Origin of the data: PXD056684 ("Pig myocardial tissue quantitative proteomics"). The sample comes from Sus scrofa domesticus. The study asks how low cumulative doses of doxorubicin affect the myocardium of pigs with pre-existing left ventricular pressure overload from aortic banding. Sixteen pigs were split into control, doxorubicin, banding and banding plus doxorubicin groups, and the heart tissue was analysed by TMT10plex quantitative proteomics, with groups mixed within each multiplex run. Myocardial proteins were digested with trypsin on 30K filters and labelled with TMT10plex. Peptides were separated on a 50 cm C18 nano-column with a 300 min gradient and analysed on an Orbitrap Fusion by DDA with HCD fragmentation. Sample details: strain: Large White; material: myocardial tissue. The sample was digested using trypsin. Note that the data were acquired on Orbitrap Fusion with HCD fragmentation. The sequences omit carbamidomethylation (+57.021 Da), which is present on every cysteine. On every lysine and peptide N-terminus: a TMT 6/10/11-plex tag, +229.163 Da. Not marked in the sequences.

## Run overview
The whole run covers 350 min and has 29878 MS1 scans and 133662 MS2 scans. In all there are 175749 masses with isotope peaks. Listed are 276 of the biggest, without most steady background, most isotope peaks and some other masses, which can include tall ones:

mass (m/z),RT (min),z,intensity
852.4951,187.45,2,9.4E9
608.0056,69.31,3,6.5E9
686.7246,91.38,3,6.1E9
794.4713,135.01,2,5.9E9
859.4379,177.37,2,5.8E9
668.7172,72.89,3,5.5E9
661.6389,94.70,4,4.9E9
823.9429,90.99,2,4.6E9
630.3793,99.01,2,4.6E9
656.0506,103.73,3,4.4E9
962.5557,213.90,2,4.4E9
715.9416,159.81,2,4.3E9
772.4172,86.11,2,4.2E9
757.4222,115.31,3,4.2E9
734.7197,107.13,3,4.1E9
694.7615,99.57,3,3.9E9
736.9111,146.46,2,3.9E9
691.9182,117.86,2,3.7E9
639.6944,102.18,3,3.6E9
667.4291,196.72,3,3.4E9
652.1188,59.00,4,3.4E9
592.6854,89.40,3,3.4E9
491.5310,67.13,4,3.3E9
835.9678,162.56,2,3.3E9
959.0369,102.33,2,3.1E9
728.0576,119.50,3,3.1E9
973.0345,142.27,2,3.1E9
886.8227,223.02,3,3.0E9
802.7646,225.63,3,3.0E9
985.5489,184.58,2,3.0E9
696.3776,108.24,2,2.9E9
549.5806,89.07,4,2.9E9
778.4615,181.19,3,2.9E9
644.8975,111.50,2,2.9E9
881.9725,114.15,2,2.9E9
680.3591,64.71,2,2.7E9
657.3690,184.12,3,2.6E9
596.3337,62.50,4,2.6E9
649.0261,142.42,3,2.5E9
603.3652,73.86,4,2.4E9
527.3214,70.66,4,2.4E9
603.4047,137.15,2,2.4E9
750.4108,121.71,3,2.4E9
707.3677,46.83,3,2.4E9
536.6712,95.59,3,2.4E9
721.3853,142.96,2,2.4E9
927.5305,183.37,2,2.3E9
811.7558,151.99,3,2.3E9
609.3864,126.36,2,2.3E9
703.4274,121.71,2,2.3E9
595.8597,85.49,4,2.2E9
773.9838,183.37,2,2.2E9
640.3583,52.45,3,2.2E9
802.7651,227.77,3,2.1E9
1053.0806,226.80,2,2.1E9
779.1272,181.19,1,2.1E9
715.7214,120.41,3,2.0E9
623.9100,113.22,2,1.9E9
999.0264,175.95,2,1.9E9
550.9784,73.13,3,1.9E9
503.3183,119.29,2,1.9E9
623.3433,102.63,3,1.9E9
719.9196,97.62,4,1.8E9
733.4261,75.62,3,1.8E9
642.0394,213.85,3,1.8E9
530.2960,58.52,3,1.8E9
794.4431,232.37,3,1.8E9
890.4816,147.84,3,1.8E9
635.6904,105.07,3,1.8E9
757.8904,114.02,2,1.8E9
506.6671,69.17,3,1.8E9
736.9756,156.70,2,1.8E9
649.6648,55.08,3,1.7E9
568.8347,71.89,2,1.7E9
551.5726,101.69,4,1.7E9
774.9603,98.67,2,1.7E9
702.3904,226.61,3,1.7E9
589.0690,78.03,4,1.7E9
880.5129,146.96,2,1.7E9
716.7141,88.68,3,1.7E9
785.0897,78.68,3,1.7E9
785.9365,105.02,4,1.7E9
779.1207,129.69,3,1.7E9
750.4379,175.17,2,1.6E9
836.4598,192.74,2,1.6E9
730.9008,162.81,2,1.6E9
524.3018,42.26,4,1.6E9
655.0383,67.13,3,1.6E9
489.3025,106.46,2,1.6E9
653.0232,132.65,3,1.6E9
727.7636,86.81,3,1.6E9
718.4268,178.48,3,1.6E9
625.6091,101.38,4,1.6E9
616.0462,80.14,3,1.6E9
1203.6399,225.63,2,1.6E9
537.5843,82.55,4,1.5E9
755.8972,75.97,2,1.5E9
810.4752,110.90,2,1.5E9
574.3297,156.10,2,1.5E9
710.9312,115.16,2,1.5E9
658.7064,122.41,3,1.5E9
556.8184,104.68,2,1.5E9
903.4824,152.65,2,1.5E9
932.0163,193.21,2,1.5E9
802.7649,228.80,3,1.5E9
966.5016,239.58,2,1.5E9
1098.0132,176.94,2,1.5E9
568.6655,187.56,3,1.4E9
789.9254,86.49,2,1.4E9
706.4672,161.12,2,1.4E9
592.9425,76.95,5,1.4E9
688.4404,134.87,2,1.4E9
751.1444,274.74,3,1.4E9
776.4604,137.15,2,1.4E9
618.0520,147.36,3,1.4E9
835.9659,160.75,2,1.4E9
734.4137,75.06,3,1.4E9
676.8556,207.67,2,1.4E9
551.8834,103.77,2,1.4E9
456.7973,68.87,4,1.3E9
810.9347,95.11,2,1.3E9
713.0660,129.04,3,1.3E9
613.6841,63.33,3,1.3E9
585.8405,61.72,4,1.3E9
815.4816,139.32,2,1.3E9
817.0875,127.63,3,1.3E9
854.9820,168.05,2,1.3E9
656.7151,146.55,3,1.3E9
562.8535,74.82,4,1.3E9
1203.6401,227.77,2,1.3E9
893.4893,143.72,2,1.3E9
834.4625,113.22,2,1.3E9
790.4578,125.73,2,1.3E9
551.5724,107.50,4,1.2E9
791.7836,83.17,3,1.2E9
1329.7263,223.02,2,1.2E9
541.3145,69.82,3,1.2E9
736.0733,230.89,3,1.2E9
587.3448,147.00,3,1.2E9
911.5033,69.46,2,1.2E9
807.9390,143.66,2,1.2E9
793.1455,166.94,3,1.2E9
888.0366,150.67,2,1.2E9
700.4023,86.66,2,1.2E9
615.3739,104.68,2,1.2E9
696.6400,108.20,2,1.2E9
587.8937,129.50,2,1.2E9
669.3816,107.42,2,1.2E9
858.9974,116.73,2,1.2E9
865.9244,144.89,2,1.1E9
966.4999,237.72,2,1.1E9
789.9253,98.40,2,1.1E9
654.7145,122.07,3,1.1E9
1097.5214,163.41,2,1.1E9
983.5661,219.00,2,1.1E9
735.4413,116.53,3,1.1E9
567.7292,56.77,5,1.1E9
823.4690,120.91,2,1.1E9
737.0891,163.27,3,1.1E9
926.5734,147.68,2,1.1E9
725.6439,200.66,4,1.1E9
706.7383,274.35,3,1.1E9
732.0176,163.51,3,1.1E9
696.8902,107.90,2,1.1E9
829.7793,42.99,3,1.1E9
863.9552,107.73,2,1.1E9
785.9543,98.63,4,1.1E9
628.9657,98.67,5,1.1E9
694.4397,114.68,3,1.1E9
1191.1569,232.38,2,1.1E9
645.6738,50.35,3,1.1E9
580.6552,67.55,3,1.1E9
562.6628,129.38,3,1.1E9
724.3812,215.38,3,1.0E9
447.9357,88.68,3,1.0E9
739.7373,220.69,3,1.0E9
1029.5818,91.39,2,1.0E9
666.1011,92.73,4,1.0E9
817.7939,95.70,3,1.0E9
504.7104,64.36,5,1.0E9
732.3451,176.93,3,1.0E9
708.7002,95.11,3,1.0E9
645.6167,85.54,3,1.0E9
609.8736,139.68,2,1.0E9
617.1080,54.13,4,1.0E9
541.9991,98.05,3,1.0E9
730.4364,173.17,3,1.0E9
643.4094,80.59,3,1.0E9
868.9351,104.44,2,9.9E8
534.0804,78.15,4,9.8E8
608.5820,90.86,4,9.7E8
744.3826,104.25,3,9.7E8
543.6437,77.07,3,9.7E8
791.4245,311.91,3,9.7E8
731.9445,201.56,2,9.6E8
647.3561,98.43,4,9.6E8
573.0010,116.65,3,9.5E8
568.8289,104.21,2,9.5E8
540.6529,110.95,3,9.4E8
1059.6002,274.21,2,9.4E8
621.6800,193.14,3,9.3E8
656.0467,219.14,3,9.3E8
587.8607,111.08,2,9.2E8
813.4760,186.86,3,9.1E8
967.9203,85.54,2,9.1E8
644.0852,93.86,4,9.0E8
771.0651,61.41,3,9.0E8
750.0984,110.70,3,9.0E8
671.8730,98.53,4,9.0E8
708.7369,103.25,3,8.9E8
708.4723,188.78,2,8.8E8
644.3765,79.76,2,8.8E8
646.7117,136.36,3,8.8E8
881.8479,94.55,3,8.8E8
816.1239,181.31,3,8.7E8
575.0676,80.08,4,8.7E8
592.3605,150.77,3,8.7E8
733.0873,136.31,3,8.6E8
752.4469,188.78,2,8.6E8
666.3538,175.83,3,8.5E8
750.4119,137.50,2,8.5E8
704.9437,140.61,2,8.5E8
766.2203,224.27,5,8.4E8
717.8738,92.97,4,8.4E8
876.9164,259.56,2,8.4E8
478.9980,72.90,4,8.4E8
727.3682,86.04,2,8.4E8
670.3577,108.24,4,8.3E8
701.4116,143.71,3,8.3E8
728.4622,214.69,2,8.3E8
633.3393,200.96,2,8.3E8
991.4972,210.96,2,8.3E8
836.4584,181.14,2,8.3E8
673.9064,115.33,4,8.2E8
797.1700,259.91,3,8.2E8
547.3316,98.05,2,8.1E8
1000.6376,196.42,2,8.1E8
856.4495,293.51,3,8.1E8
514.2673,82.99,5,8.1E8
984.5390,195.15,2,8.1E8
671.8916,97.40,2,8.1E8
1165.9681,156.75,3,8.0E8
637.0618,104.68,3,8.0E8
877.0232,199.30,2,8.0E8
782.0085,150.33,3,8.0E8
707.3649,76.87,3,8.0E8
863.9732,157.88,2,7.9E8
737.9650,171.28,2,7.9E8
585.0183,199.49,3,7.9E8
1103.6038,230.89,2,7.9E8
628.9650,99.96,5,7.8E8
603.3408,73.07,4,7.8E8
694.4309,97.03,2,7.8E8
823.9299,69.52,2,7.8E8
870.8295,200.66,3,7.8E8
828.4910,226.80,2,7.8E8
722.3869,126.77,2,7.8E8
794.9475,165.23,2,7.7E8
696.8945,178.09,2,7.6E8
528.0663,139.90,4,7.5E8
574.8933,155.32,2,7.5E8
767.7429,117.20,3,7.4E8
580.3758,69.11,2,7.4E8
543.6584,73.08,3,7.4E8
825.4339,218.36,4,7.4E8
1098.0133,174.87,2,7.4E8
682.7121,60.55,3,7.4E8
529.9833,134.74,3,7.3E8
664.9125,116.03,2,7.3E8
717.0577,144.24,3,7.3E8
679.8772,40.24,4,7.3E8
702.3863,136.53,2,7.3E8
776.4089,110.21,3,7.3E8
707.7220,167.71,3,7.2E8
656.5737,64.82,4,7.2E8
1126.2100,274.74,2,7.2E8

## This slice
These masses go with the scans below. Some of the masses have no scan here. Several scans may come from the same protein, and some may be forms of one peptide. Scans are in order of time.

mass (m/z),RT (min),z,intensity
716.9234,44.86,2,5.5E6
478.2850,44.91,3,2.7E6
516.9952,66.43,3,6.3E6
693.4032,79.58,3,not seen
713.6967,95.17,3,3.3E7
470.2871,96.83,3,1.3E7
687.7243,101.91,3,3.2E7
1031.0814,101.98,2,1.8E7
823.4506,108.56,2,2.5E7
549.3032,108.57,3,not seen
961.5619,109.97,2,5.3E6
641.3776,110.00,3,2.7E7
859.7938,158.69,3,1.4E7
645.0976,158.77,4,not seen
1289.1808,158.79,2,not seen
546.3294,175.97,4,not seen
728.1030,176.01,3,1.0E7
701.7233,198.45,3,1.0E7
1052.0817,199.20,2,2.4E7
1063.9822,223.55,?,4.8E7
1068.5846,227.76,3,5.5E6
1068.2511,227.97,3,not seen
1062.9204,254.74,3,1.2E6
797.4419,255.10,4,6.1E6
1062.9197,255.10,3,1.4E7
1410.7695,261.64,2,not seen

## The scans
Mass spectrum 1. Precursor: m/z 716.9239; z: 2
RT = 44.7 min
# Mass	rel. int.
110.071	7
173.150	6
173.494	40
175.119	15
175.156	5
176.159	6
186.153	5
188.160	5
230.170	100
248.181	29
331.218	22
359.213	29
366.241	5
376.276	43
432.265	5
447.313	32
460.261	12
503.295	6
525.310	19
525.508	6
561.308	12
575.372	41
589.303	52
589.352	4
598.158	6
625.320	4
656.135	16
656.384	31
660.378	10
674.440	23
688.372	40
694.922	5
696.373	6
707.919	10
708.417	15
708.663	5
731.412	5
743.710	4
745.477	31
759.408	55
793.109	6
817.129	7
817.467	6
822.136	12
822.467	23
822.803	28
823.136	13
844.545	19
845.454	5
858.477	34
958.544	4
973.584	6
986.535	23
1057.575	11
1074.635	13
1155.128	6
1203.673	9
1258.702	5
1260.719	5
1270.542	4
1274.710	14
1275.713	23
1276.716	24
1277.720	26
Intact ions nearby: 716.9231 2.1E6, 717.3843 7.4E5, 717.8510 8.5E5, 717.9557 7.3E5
Putative peptide: ETEVAVQAK - 0.99
Source protein: Dystrophin (DMD, Q5GN48)
Ions assigned:
- 376.276: y1
- 447.313: y2
- 575.372: y3
- 674.440: y4
- 745.477: y5
- 844.545: y6
- 973.584: y7
- 1074.635: y8
- 359.213: b1
- 460.261: b2
- 589.303: b3
- 688.372: b4
- 759.408: b5
- 858.477: b6
- 986.535: b7
- 1057.575: b8
- 331.218: a1
- 432.265: a2
- 561.308: a3
- 660.378: a4
- 731.412: a5
- 958.544: a7
- 707.919: p-H2O^2
- 708.417: p-NH3^2
- 230.170: intact tag

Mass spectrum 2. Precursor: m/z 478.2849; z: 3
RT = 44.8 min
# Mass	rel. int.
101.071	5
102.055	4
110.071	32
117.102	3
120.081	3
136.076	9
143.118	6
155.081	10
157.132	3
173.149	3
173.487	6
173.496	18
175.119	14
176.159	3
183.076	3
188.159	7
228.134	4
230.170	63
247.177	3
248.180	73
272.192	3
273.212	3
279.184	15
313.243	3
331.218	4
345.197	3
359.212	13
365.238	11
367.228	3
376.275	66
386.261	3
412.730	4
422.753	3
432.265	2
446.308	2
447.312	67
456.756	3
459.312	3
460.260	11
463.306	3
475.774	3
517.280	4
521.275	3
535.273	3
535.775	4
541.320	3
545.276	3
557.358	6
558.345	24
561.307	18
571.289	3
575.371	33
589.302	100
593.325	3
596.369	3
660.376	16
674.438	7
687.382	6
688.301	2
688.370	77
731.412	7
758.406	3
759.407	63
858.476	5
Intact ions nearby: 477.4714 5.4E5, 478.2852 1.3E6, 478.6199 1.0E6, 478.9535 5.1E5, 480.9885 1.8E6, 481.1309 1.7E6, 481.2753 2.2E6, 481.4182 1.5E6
Same neutral mass as scan 1, in a different charge state and at about the same time. Shared peaks include that scan's b3, b4, b5, b6, y1, y2, y3 and y4.
Putative peptide: ETEVAVQAK - 0.99
Source protein: Dystrophin (DMD, Q5GN48)
Ions assigned:
- 376.275: y1
- 447.312: y2
- 575.371: y3
- 674.438: y4
- 359.212: b1
- 460.260: b2
- 589.302: b3
- 688.370: b4
- 759.407: b5
- 858.476: b6
- 557.358: y3-H2O
- 558.345: y3-NH3
- 571.289: b3-H2O
- 331.218: a1
- 432.265: a2
- 561.307: a3
- 660.376: a4
- 731.412: a5
- 228.134: int. VQ
- 101.071: Q immonium
- 102.055: E immonium
- 230.170: intact tag

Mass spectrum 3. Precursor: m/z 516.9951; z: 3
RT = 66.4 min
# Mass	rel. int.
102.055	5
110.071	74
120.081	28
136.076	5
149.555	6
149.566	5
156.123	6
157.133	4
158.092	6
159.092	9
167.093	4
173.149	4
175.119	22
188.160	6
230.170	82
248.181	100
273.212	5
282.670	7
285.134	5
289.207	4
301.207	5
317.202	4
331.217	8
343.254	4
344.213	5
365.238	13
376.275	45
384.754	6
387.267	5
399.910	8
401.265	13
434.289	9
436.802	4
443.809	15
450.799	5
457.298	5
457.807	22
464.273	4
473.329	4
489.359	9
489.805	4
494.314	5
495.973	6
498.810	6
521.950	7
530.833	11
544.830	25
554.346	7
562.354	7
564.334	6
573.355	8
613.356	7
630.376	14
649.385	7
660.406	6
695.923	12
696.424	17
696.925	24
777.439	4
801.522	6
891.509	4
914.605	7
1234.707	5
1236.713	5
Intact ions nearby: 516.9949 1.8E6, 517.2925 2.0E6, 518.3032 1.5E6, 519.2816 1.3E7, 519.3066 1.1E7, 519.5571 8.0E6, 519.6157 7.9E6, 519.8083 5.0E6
Putative peptide: AKLESWK - 0.90
Source protein: Dystrophin (DMD, Q5GN48)
Ions assigned:
- 376.275: y1
- 562.354: y2
- 649.385: y3
- 891.509: y5
- 301.207: b1
- 450.799: b4^2
- 494.314: b5^2
- 273.212: a1
- 102.055: E immonium
- 159.092: W immonium
- 230.170: intact tag

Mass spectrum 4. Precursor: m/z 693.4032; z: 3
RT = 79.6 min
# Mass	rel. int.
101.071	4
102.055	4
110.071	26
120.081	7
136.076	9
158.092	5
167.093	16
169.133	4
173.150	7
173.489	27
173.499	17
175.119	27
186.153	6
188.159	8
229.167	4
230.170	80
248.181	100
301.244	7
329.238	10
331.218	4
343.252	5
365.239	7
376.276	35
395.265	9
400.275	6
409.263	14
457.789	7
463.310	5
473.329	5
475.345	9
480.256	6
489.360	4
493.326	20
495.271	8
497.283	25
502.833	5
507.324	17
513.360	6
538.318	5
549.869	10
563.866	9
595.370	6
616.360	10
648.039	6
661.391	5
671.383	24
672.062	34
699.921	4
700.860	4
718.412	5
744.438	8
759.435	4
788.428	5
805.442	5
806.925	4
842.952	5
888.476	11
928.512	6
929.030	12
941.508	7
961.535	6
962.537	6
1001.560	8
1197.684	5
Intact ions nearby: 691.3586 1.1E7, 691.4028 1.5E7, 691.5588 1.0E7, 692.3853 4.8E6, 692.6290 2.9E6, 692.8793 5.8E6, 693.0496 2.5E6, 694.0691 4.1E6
Putative peptide: TKEPVIM[+15.9949]STLETVR - 0.90
Source protein: Dystrophin (DMD, Q5GN48)
Ions assigned:
- 175.119: y1
- 718.412: y6
- 805.442: y7
- 331.218: b1
- 409.263: b3^2
- 457.789: b4^2
- 507.324: b5^2
- 563.866: b6^2
- 158.092: y1-NH3
- 888.476: y8-CH4SO
- 1001.560: y9-CH4SO
- 1197.684: y11-CH4SO
- 102.055: E immonium
- 230.170: intact tag

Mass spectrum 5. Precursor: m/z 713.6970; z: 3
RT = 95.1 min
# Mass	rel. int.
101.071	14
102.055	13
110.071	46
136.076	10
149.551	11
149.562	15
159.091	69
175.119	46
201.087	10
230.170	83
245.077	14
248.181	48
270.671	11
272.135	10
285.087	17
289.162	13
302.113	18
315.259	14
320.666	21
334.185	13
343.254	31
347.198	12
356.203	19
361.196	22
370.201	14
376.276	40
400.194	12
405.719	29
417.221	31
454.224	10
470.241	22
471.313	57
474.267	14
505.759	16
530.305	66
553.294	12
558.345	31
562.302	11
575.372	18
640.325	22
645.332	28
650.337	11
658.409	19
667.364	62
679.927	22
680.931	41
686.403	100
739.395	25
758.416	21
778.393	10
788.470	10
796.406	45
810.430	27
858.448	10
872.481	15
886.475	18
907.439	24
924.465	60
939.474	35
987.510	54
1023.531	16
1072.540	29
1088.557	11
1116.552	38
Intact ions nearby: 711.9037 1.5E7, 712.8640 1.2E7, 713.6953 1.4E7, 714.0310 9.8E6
Putative peptide: IQSQWDEVQEHLQNR - 0.99
Source protein: Dystrophin (DMD, Q5GN48)
Ions assigned:
- 175.119: y1
- 289.162: y2
- 417.221: y3
- 530.305: y4
- 667.364: y5
- 334.185: y5^2
- 796.406: y6
- 924.465: y7
- 1023.531: y8
- 343.254: b1
- 471.313: b2
- 558.345: b3
- 686.403: b4
- 872.481: b5
- 987.510: b6
- 1116.552: b7
- 272.135: y2-NH3
- 400.194: y3-NH3
- 650.337: y5-NH3
- 778.393: y6-H2O
- 907.439: y7-NH3
- 454.224: y7-NH3^2
- 315.259: a1
- 658.409: a4
- 1088.557: a7
- 245.077: int. DE
- 302.113: int. WD
- 101.071: Q immonium
- 102.055: E immonium
- 110.071: H immonium
- 159.091: W immonium
- 230.170: intact tag

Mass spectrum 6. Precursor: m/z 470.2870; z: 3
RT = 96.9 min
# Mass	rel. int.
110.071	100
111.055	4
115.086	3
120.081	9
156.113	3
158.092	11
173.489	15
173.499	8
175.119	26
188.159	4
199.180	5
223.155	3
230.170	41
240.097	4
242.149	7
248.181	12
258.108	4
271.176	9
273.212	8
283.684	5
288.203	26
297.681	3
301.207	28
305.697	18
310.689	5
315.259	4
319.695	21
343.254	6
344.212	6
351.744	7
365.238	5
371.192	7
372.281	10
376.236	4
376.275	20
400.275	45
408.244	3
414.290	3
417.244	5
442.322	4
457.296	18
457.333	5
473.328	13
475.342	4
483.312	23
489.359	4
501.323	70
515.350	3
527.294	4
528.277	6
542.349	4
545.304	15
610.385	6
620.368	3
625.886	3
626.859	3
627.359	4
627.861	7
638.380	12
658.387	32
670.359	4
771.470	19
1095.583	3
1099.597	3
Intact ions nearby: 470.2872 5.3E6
Putative peptide: AVTHLLQELR - 0.99
Source protein: Dystrophin (DMD, Q5GN48)
Ions assigned:
- 175.119: y1
- 288.203: y2
- 417.244: y3
- 545.304: y4
- 658.387: y5
- 771.470: y6
- 301.207: b1
- 400.275: b2
- 501.323: b3
- 638.380: b4
- 319.695: b4^2
- 376.236: b5^2
- 158.092: y1-NH3
- 271.176: y2-NH3
- 527.294: y4-H2O
- 528.277: y4-NH3
- 483.312: b3-H2O
- 620.368: b4-H2O
- 310.689: b4-H2O^2
- 273.212: a1
- 372.281: a2
- 473.328: a3
- 610.385: a4
- 240.097: int. QE-H2O
- 242.149: int. LQ
- 258.108: int. QE
- 371.192: int. LQE
- 110.071: H immonium
- 230.170: intact tag

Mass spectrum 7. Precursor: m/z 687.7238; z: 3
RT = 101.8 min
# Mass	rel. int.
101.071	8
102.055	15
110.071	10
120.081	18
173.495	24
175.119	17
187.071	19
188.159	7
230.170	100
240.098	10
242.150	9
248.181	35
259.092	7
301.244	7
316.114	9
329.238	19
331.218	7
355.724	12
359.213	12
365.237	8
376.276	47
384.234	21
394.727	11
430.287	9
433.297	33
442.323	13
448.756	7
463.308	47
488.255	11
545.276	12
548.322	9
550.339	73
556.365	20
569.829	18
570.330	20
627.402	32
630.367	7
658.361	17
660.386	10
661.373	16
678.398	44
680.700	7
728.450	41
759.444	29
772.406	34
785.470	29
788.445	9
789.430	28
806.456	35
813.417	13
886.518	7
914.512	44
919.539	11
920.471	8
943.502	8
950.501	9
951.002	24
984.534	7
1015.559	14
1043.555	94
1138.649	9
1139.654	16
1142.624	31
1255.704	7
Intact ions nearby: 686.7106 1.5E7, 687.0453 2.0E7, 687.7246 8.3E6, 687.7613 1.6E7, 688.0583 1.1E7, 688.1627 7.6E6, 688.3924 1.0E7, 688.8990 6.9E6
Putative peptide: VLNATGEEVIQQSSK - 0.99
Source protein: Dystrophin (DMD, Q5GN48)
Ions assigned:
- 376.276: y1
- 463.308: y2
- 550.339: y3
- 678.398: y4
- 806.456: y5
- 919.539: y6
- 329.238: b1
- 442.323: b2
- 556.365: b3
- 627.402: b4
- 728.450: b5
- 785.470: b6
- 914.512: b7
- 1043.555: b8
- 1142.624: b9
- 1255.704: b10
- 660.386: y4-H2O
- 661.373: y4-NH3
- 788.445: y5-H2O
- 789.430: y5-NH3
- 394.727: y5-H2O^2
- 658.361: y10-H2O^2
- 301.244: a1
- 886.518: a7
- 1015.559: a8
- 187.071: int. GE
- 242.150: int. IQ
- 259.092: int. EE
- 316.114: int. GEE
- 101.071: Q immonium
- 102.055: E immonium
- 230.170: intact tag

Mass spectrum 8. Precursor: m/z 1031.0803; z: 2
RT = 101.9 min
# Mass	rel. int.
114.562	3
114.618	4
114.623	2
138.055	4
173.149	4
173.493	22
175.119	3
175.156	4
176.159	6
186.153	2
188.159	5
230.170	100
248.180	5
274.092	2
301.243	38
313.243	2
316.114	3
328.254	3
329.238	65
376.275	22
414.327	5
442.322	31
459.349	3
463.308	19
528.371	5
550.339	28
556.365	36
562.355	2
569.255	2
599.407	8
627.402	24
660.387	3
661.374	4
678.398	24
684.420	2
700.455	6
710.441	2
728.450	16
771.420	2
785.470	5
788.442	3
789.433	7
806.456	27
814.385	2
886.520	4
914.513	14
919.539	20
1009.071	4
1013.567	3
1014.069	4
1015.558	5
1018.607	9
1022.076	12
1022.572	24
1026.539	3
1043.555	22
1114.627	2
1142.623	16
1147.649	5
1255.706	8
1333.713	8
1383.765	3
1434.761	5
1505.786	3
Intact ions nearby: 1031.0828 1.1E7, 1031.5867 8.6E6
Same neutral mass as scan 7, in a different charge state and at about the same time. Shared peaks include that scan's b9, b10, y1, y2, y3, y4, y5 and y6.
Putative peptide: VLNATGEEVIQQSSK - 0.99
Source protein: Dystrophin (DMD, Q5GN48)
Ions assigned:
- 376.275: y1
- 463.308: y2
- 550.339: y3
- 678.398: y4
- 806.456: y5
- 919.539: y6
- 1018.607: y7
- 1147.649: y8
- 1333.713: y10
- 1434.761: y11
- 1505.786: y12
- 329.238: b1
- 442.322: b2
- 556.365: b3
- 627.402: b4
- 728.450: b5
- 785.470: b6
- 914.513: b7
- 1043.555: b8
- 1142.623: b9
- 1255.706: b10
- 1383.765: b11
- 660.387: y4-H2O
- 661.374: y4-NH3
- 788.442: y5-H2O
- 789.433: y5-NH3
- 710.441: b5-H2O
- 301.243: a1
- 414.327: a2
- 528.371: a3
- 599.407: a4
- 700.455: a5
- 886.520: a7
- 1015.558: a8
- 1114.627: a9
- 1022.076: p-H2O^2
- 1022.572: p-NH3^2
- 316.114: int. GEE
- 230.170: intact tag

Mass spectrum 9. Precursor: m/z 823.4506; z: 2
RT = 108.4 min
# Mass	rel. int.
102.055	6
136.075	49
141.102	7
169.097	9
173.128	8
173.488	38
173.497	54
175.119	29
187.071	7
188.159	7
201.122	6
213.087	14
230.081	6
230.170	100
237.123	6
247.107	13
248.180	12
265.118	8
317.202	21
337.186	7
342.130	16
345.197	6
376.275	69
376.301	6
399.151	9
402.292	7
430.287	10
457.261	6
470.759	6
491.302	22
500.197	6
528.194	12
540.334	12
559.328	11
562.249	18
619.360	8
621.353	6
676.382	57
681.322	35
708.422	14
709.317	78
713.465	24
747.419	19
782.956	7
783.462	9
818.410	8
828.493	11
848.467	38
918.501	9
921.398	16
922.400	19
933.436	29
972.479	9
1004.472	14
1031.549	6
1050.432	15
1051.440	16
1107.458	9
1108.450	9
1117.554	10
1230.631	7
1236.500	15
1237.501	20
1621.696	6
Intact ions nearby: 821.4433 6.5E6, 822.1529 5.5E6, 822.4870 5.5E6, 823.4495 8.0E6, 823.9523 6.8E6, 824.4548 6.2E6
Putative peptide: SLEGSDDAILLQR - 0.99
Source protein: Dystrophin (DMD, Q5GN48)
Ions assigned:
- 175.119: y1
- 713.465: y6
- 828.493: y7
- 317.202: b1
- 430.287: b2
- 559.328: b3
- 818.410: b6
- 933.436: b7
- 1004.472: b8
- 1117.554: b9
- 1230.631: b10
- 402.292: a2
- 102.055: E immonium
- 230.170: intact tag

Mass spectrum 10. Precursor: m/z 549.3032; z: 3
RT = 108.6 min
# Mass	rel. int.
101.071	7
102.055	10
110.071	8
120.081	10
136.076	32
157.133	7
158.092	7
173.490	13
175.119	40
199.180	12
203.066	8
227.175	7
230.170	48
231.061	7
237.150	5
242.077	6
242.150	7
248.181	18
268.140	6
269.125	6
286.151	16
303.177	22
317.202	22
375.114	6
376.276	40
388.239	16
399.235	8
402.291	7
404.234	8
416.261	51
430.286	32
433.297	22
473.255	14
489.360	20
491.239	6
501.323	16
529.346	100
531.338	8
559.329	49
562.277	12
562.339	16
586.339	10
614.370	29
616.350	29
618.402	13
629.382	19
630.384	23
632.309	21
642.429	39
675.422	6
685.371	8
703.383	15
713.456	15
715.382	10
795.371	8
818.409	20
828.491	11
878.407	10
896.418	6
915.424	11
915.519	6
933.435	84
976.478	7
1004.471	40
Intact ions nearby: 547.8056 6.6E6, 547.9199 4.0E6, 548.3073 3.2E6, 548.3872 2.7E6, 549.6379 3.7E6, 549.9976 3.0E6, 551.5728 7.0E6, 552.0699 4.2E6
The same neutral mass as scan 9, in a different charge state and at about the same time. Recurring here: that scan's b1, b2, b3, b6, b7, b8, y1 and y7.
Putative peptide: SLEGSDDAILLQR - 0.99
Source protein: Dystrophin (DMD, Q5GN48)
Ions assigned:
- 175.119: y1
- 303.177: y2
- 416.261: y3
- 529.346: y4
- 642.429: y5
- 828.491: y7
- 317.202: b1
- 430.286: b2
- 559.329: b3
- 616.350: b4
- 703.383: b5
- 818.409: b6
- 933.435: b7
- 1004.471: b8
- 158.092: y1-NH3
- 286.151: y2-NH3
- 399.235: y3-NH3
- 685.371: b5-H2O
- 915.424: b7-H2O
- 402.291: a2
- 531.338: a3
- 976.478: a8
- 199.180: int. IL-CO
- 203.066: int. SD
- 227.175: int. IL
- 231.061: int. DD
- 242.150: int. LQ
- 375.114: int. GSDD
- 101.071: Q immonium
- 102.055: E immonium
- 230.170: intact tag

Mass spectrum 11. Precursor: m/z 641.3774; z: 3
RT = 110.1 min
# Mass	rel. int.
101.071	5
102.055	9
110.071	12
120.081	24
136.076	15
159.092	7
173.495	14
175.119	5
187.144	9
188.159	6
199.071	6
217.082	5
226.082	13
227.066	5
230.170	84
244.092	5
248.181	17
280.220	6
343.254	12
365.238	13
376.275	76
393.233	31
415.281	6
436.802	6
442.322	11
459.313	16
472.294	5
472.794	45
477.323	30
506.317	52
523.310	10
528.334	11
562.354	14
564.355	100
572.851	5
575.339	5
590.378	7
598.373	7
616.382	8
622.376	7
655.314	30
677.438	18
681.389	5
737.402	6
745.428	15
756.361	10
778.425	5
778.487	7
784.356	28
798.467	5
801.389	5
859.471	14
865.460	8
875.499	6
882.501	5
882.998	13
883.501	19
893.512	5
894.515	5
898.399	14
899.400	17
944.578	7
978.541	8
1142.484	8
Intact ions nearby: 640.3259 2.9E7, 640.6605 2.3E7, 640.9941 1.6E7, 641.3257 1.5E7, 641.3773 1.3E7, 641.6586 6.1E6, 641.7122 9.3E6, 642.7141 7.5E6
Putative peptide: KLEDLSSEWK - 0.98
Source protein: Dystrophin (DMD, Q5GN48)
Ions assigned:
- 376.275: y1
- 562.354: y2
- 778.425: y4
- 865.460: y5
- 978.541: y6
- 415.281: b3^2
- 944.578: b4
- 472.794: b4^2
- 572.851: b6^2
- 102.055: E immonium
- 159.092: W immonium
- 230.170: intact tag

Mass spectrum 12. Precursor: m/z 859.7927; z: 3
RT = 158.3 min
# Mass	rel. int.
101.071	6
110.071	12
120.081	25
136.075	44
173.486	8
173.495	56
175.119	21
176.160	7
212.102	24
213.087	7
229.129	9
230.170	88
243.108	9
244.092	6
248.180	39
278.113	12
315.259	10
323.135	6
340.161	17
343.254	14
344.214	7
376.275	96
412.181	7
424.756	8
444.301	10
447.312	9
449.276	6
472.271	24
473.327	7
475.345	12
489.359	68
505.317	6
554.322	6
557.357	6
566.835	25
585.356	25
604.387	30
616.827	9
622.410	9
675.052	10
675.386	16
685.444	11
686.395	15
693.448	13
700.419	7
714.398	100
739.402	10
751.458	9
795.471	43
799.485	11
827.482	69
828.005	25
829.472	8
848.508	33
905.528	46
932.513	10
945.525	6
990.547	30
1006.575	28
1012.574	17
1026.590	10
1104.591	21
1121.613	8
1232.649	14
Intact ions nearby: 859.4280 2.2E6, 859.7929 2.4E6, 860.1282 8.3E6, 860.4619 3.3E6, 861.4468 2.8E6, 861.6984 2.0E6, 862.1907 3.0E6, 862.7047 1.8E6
Putative peptide: NQLEIYNQPNQTGPFDIK - 0.99
Source protein: Dystrophin (DMD, Q5GN48)
Ions assigned:
- 376.275: y1
- 489.359: y2
- 604.387: y3
- 751.458: y4
- 848.508: y5
- 424.756: y5^2
- 905.528: y6
- 1006.575: y7
- 344.214: b1
- 472.271: b2
- 585.356: b3
- 714.398: b4
- 827.482: b5
- 990.547: b6
- 1104.591: b7
- 1232.649: b8
- 557.357: a3
- 799.485: a5
- 212.102: int. PN
- 243.108: int. NQ
- 278.113: int. YN
- 340.161: int. NQP
- 101.071: Q immonium
- 120.081: F immonium
- 136.075: Y immonium
- 230.170: intact tag

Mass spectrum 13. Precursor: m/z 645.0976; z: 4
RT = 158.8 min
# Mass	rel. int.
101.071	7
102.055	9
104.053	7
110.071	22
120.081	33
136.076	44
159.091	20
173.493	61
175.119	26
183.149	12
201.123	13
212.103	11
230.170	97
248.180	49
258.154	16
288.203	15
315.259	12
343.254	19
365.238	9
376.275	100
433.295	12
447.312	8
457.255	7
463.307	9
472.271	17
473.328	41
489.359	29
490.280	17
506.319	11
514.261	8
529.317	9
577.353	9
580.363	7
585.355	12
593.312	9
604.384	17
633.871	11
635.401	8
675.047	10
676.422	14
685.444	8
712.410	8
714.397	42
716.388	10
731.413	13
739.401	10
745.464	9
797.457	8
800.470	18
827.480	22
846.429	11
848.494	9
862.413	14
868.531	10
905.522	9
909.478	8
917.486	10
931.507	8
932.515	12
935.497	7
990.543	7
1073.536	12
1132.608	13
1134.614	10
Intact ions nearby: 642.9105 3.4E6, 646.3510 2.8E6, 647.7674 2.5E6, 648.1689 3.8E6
The same neutral mass as scan 12, at another charge and at about the same time. The peaks in common include scan 12's b3, b4, b5, b6, y1, y2, y3 and y6.
Putative peptide: NQLEIYNQPNQTGPFDIK - 0.99
Source protein: Dystrophin (DMD, Q5GN48)
Ions assigned:
- 376.275: y1
- 489.359: y2
- 604.384: y3
- 905.522: y6
- 472.271: b2
- 585.355: b3
- 714.397: b4
- 827.480: b5
- 990.543: b6
- 101.071: Q immonium
- 102.055: E immonium
- 120.081: F immonium
- 136.076: Y immonium
- 230.170: intact tag

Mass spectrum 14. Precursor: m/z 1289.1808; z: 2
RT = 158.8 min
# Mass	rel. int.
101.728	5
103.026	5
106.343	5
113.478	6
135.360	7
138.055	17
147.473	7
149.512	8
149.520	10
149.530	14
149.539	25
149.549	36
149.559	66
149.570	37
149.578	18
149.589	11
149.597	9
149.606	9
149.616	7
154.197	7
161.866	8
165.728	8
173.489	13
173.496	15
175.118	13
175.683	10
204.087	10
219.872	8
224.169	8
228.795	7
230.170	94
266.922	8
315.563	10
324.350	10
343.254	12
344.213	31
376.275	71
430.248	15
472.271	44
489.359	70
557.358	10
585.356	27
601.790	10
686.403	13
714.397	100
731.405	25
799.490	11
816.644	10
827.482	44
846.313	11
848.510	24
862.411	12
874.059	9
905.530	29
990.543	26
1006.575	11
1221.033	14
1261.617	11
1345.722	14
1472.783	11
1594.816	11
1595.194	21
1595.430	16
Same neutral mass as scan 12, in a different charge state and at about the same time. Shared peaks include that scan's b4, b5, b6, y1, y2, y5, y6 and y7.
Putative peptide: NQLEIYNQPNQTGPFDIK - 0.90
Source protein: Dystrophin (DMD, Q5GN48)
Ions assigned:
- 376.275: y1
- 489.359: y2
- 848.510: y5
- 905.530: y6
- 1006.575: y7
- 1345.722: y10
- 344.213: b1
- 472.271: b2
- 585.356: b3
- 714.397: b4
- 827.482: b5
- 990.543: b6
- 557.358: a3
- 686.403: a4
- 799.490: a5
- 230.170: intact tag

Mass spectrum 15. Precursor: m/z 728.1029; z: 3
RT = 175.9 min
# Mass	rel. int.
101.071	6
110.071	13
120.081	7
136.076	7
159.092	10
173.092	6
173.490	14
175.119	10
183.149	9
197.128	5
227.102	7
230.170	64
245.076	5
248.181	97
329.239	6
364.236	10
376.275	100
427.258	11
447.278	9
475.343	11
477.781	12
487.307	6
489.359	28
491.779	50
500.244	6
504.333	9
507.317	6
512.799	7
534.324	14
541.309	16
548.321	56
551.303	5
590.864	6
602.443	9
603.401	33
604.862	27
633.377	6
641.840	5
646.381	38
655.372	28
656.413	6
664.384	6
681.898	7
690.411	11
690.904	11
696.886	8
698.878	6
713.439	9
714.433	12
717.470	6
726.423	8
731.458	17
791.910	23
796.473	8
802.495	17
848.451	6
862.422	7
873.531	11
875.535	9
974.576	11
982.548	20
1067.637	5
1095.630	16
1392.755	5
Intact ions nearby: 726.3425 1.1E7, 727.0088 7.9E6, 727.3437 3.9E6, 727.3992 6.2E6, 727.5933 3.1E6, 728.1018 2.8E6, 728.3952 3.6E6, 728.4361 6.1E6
Putative peptide: RPQLEELITAAQNLK - 0.99
Source protein: Dystrophin (DMD, Q5GN48)
Ions assigned:
- 376.275: y1
- 489.359: y2
- 603.401: y3
- 731.458: y4
- 802.495: y5
- 873.531: y6
- 974.576: y7
- 427.258: b5^2
- 982.548: b6
- 491.779: b6^2
- 1095.630: b7
- 548.321: b7^2
- 604.862: b8^2
- 690.904: b10^2
- 726.423: b11^2
- 714.433: y4-NH3
- 646.381: b9-H2O^2
- 681.898: b10-H2O^2
- 1067.637: a7
- 173.092: int. TA
- 101.071: Q immonium
- 230.170: intact tag

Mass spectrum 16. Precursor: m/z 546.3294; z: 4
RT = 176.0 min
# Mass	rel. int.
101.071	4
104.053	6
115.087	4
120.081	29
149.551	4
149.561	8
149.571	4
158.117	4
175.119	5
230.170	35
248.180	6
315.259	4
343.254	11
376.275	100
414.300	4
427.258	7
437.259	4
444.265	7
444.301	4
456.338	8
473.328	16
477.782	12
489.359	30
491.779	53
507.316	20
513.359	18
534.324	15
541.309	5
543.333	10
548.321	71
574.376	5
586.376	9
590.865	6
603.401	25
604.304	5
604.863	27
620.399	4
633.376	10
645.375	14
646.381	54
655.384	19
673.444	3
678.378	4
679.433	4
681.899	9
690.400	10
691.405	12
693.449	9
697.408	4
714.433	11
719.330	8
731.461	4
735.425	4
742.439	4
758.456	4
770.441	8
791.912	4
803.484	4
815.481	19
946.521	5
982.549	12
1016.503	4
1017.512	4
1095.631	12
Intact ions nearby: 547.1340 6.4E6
The same neutral mass as scan 15, at another charge and at about the same time. Shared peaks include scan 15's b6^2, b7, b7^2, b8^2, y1, y2, y3 and y4.
Putative peptide: RPQLEELITAAQNLK - 0.99
Source protein: Dystrophin (DMD, Q5GN48)
Ions assigned:
- 376.275: y1
- 489.359: y2
- 603.401: y3
- 731.461: y4
- 427.258: b5^2
- 982.549: b6
- 491.779: b6^2
- 1095.631: b7
- 548.321: b7^2
- 604.863: b8^2
- 655.384: b9^2
- 586.376: y3-NH3
- 714.433: y4-NH3
- 646.381: b9-H2O^2
- 681.899: b10-H2O^2
- 101.071: Q immonium
- 230.170: intact tag

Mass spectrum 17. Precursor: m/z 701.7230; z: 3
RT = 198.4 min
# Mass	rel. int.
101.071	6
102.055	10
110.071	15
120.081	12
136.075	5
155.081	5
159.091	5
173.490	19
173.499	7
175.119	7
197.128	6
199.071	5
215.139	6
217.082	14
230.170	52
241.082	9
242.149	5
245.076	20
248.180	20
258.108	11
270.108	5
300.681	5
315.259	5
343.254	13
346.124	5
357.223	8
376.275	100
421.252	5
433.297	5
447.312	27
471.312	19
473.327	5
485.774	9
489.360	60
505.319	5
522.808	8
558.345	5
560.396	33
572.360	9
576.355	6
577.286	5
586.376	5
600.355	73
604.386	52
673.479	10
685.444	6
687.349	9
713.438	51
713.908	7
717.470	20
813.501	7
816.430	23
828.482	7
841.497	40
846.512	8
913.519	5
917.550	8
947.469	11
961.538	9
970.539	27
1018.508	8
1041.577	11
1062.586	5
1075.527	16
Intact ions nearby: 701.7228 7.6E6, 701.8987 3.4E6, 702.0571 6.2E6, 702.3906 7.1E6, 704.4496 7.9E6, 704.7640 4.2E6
Putative peptide: LQELQEATDELDLK - 0.99
Source protein: Dystrophin (DMD, Q5GN48)
Ions assigned:
- 376.275: y1
- 489.360: y2
- 604.386: y3
- 717.470: y4
- 846.512: y5
- 961.538: y6
- 1062.586: y7
- 343.254: b1
- 471.312: b2
- 600.355: b3
- 713.438: b4
- 841.497: b5
- 970.539: b6
- 1041.577: b7
- 586.376: y3-H2O
- 687.349: y10-NH3^2
- 315.259: a1
- 572.360: a3
- 685.444: a4
- 813.501: a5
- 199.071: int. TD-H2O
- 217.082: int. TD
- 242.149: int. LQ
- 245.076: int. DE
- 258.108: int. QE
- 346.124: int. TDE
- 101.071: Q immonium
- 102.055: E immonium
- 230.170: intact tag

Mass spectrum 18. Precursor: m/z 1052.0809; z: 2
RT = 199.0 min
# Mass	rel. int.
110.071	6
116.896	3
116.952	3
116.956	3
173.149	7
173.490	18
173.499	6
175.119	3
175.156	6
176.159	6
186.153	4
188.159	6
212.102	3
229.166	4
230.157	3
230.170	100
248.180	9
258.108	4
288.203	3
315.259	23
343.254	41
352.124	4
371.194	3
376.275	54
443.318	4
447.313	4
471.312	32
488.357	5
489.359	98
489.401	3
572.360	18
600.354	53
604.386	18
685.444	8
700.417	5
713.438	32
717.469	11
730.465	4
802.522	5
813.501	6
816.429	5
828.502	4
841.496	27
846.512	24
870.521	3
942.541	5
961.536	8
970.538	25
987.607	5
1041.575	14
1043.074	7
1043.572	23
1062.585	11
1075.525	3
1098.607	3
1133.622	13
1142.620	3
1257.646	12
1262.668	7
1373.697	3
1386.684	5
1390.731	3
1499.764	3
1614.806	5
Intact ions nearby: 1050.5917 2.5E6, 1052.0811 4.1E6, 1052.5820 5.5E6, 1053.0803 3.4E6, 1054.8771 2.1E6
The same neutral mass as scan 17, in a different charge state. Recurring here: that scan's b7, y1, y2, y3, y4, y5, y6 and y7.
Putative peptide: LQELQEATDELDLK - 0.99
Source protein: Dystrophin (DMD, Q5GN48)
Ions assigned:
- 376.275: y1
- 489.359: y2
- 604.386: y3
- 717.469: y4
- 846.512: y5
- 961.536: y6
- 1062.585: y7
- 1133.622: y8
- 1262.668: y9
- 1390.731: y10
- 343.254: b1
- 471.312: b2
- 600.354: b3
- 713.438: b4
- 841.496: b5
- 970.538: b6
- 1041.575: b7
- 1142.620: b8
- 1257.646: b9
- 1386.684: b10
- 1499.764: b11
- 1614.806: b12
- 828.502: y5-H2O
- 1373.697: y10-NH3
- 315.259: a1
- 443.318: a2
- 572.360: a3
- 685.444: a4
- 813.501: a5
- 942.541: a6
- 1043.074: p-H2O^2
- 1043.572: p-NH3^2
- 258.108: int. QE
- 371.194: int. QEL
- 230.170: intact tag

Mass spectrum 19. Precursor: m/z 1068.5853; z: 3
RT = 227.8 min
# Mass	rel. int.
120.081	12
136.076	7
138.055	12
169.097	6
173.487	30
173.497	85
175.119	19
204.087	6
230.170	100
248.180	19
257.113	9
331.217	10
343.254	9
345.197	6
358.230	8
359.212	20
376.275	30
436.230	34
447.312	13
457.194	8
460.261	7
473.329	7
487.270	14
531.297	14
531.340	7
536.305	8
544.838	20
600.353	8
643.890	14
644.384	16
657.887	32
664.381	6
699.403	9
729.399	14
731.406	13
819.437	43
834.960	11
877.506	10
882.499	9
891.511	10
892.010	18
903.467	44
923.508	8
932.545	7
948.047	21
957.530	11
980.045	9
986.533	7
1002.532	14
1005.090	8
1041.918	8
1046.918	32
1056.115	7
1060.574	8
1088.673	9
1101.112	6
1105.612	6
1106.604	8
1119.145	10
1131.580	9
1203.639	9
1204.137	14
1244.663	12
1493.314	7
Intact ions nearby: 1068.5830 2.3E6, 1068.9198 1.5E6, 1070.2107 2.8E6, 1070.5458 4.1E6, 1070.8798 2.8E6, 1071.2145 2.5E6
Putative peptide: ETAISKPEM[+15.9949]PSSLLLEVPALADFNR selected as M+1 - 0.85; ETAISKPEMP[+15.9949]SSLLLEVPALADFNR selected as M+1 - 0.10
The site of the modification is ambiguous.
Source protein: Dystrophin (DMD, Q5GN48)
Ions assigned (first sequence):
- 175.119: y1
- 436.230: y3
- 903.467: y8
- 1002.532: y9
- 1131.580: y10
- 1244.663: y11
- 359.212: b1
- 460.261: b2
- 531.297: b3
- 644.384: b4
- 731.406: b5
- 1088.673: b6
- 544.838: b6^2
- 657.887: b8^2
- 923.508: b13^2
- 980.045: b14^2
- 1101.112: b16^2
- 331.217: a1
- 1046.918: p-CH4SO^3
- 120.081: F immonium
- 230.170: intact tag

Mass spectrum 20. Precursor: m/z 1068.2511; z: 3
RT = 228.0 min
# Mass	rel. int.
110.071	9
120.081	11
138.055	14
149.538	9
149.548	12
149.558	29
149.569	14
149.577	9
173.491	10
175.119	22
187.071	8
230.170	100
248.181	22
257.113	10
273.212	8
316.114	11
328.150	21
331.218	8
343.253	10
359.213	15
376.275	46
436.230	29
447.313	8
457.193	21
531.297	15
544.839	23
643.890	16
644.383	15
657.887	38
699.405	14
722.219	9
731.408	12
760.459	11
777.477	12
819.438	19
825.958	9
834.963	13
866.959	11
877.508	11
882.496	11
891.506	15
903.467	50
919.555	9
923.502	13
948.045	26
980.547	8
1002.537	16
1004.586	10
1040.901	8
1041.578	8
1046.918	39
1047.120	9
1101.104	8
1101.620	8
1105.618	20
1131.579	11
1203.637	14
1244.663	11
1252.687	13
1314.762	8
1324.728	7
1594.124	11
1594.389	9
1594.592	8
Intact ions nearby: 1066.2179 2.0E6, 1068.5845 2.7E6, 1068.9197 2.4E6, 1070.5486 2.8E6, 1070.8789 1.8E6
Putative peptide: ETAISKPEM[+15.9949]PSSLLLEVPALADFNR - 0.99
Source protein: Dystrophin (DMD, Q5GN48)
Ions assigned:
- 175.119: y1
- 436.230: y3
- 903.467: y8
- 1002.537: y9
- 1131.579: y10
- 1244.663: y11
- 359.213: b1
- 531.297: b3
- 644.383: b4
- 731.408: b5
- 544.839: b6^2
- 1314.762: b8
- 657.887: b8^2
- 866.959: b12^2
- 923.502: b13^2
- 1101.104: b16^2
- 331.218: a1
- 1046.918: p-CH4SO^3
- 120.081: F immonium
- 230.170: intact tag

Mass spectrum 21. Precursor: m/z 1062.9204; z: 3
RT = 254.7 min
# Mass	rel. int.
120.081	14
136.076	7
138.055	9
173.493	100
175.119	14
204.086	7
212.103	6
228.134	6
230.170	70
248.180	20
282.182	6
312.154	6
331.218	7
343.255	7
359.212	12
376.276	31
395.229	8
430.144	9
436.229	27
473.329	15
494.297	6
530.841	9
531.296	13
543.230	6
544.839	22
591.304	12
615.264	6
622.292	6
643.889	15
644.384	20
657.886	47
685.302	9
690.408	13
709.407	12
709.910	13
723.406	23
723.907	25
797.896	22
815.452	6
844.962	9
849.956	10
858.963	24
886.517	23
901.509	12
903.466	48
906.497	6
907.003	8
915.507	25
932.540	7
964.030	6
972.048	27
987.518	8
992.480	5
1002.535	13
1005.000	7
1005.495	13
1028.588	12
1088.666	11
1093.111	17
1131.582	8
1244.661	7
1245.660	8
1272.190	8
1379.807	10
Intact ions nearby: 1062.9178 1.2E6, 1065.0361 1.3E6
Compared with scan 20, the neutral mass is about 15.99 Da lighter. Shared peaks include scan 20's b6^2, b8^2, y1, y3, y8, y9, y10 and y11. Moved by the same mass, divided by the ion's charge: that scan's b12^2 to 858.963, b13^2 to 915.507, b16^2 to 1093.111.
Putative peptide: ETAISKPEMPSSLLLEVPALADFNR - 0.99
Source protein: Dystrophin (DMD, Q5GN48)
Ions assigned:
- 175.119: y1
- 436.229: y3
- 622.292: y5
- 903.466: y8
- 1002.535: y9
- 1131.582: y10
- 1244.661: y11
- 1272.190: y21^2
- 359.212: b1
- 531.296: b3
- 644.384: b4
- 1088.666: b6
- 544.839: b6^2
- 657.886: b8^2
- 723.406: b9^2
- 815.452: b11^2
- 858.963: b12^2
- 915.507: b13^2
- 972.048: b14^2
- 1028.588: b15^2
- 1093.111: b16^2
- 849.956: b12-H2O^2
- 906.497: b13-H2O^2
- 331.218: a1
- 282.182: int. PAL
- 120.081: F immonium
- 230.170: intact tag
- 723.907: b9^2 iso1
- 907.003: b13-H2O^2 iso1
- 1245.660: y11 iso1

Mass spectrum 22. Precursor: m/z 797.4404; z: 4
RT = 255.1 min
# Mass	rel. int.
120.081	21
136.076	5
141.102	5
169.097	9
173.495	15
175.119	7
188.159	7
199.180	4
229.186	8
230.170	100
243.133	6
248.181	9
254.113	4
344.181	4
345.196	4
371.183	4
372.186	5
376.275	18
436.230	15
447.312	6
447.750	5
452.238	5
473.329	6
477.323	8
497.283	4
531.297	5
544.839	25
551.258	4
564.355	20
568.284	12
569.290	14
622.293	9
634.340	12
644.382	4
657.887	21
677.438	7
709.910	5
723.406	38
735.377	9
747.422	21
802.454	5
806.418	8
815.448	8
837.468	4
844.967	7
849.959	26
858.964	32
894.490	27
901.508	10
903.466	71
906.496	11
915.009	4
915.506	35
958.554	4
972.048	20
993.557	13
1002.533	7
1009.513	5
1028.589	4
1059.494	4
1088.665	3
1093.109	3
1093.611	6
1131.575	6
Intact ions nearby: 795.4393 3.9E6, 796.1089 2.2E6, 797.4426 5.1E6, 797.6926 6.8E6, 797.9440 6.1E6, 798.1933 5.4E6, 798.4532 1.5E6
The same neutral mass as scan 21, in a different charge state and at about the same time. Shared peaks include scan 21's b15^2, b16^2, y1, y3, y5, y8, y9 and y10.
Putative peptide: ETAISKPEMPSSLLLEVPALADFNR - 0.99
Source protein: Dystrophin (DMD, Q5GN48)
Ions assigned:
- 175.119: y1
- 436.230: y3
- 551.258: y4
- 622.293: y5
- 735.377: y6
- 806.418: y7
- 903.466: y8
- 452.238: y8^2
- 1002.533: y9
- 1131.575: y10
- 531.297: b3
- 644.382: b4
- 1088.665: b6
- 544.839: b6^2
- 657.887: b8^2
- 723.406: b9^2
- 815.448: b11^2
- 858.964: b12^2
- 915.506: b13^2
- 972.048: b14^2
- 1028.589: b15^2
- 1093.109: b16^2
- 849.959: b12-H2O^2
- 906.496: b13-H2O^2
- 141.102: int. PA-CO
- 169.097: int. PA
- 243.133: int. LE
- 120.081: F immonium
- 230.170: intact tag
- 1093.611: b16^2 iso1

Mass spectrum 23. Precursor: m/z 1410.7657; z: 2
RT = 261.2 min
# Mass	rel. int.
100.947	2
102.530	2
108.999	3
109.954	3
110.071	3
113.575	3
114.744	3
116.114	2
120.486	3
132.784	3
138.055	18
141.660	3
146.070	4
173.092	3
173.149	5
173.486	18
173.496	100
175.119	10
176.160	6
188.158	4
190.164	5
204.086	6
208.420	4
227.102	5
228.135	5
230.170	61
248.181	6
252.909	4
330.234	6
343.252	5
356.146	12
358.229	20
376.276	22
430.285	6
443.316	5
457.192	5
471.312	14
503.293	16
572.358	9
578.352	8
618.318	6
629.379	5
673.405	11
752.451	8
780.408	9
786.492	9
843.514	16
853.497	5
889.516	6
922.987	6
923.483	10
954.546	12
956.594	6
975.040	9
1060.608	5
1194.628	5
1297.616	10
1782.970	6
Putative peptide: QLTTLGIQLSPYNLSTLEDLNTR selected as M+1 - 0.70; QLTTLGIQLSPYN[+0.9840]LSTLEDLNTR - 0.15; QLTTLGIQ[+0.9840]LSPYNLSTLEDLNTR - 0.05
The 1 Da shift has two readings: isotope or deamidation.
Source protein: Dystrophin (DMD, Q5GN48)
Ions assigned (first sequence):
- 175.119: y1
- 503.293: y4
- 618.318: y5
- 358.229: b1
- 471.312: b2
- 572.358: b3
- 673.405: b4
- 786.492: b5
- 843.514: b6
- 956.594: b7
- 330.234: a1
- 443.316: a2
- 230.170: intact tag

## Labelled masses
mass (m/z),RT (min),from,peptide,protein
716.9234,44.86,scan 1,ETEVAVQAK,DMD
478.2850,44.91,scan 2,ETEVAVQAK,DMD
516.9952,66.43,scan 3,AKLESWK,DMD
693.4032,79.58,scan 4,TKEPVIM[+15.9949]STLETVR,DMD
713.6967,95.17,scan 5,IQSQWDEVQEHLQNR,DMD
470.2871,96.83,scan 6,AVTHLLQELR,DMD
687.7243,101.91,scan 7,VLNATGEEVIQQSSK,DMD
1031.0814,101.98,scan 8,VLNATGEEVIQQSSK,DMD
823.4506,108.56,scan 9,SLEGSDDAILLQR,DMD
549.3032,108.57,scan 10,SLEGSDDAILLQR,DMD
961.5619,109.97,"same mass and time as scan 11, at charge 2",KLEDLSSEWK,DMD
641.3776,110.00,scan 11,KLEDLSSEWK,DMD
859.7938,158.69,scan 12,NQLEIYNQPNQTGPFDIK,DMD
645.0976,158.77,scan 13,NQLEIYNQPNQTGPFDIK,DMD
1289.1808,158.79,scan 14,NQLEIYNQPNQTGPFDIK,DMD
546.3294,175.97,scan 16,RPQLEELITAAQNLK,DMD
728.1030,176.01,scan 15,RPQLEELITAAQNLK,DMD
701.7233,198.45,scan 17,LQELQEATDELDLK,DMD
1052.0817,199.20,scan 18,LQELQEATDELDLK,DMD
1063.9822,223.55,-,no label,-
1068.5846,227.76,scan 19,ETAISKPEM[+15.9949]PSSLLLEVPALADFNR selected as M+1 (site uncertain),DMD
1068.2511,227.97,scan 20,ETAISKPEM[+15.9949]PSSLLLEVPALADFNR,DMD
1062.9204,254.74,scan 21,ETAISKPEMPSSLLLEVPALADFNR,DMD
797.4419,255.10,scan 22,ETAISKPEMPSSLLLEVPALADFNR,DMD
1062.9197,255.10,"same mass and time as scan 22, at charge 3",ETAISKPEMPSSLLLEVPALADFNR,DMD
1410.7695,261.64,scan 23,QLTTLGIQLSPYNLSTLEDLNTR selected as M+1 (uncertain),DMD

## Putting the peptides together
- Scans 1, 2, 3, 4, 5, 6, 7, 8, 9, 10, 11, 12, 13, 14, 15, 16, 17, 18, 19, 20, 21, 22 and 23: 13 peptides of Dystrophin (DMD, Q5GN48). These scans cover residues 2157-2171, 2338-2364, 2391-2410, 2442-2466, 2513-2527, 2546-2560, 2590-2596, 2754-2766, 2846-2859, 2925-2938 and 2990-3012 of its 3674 residues.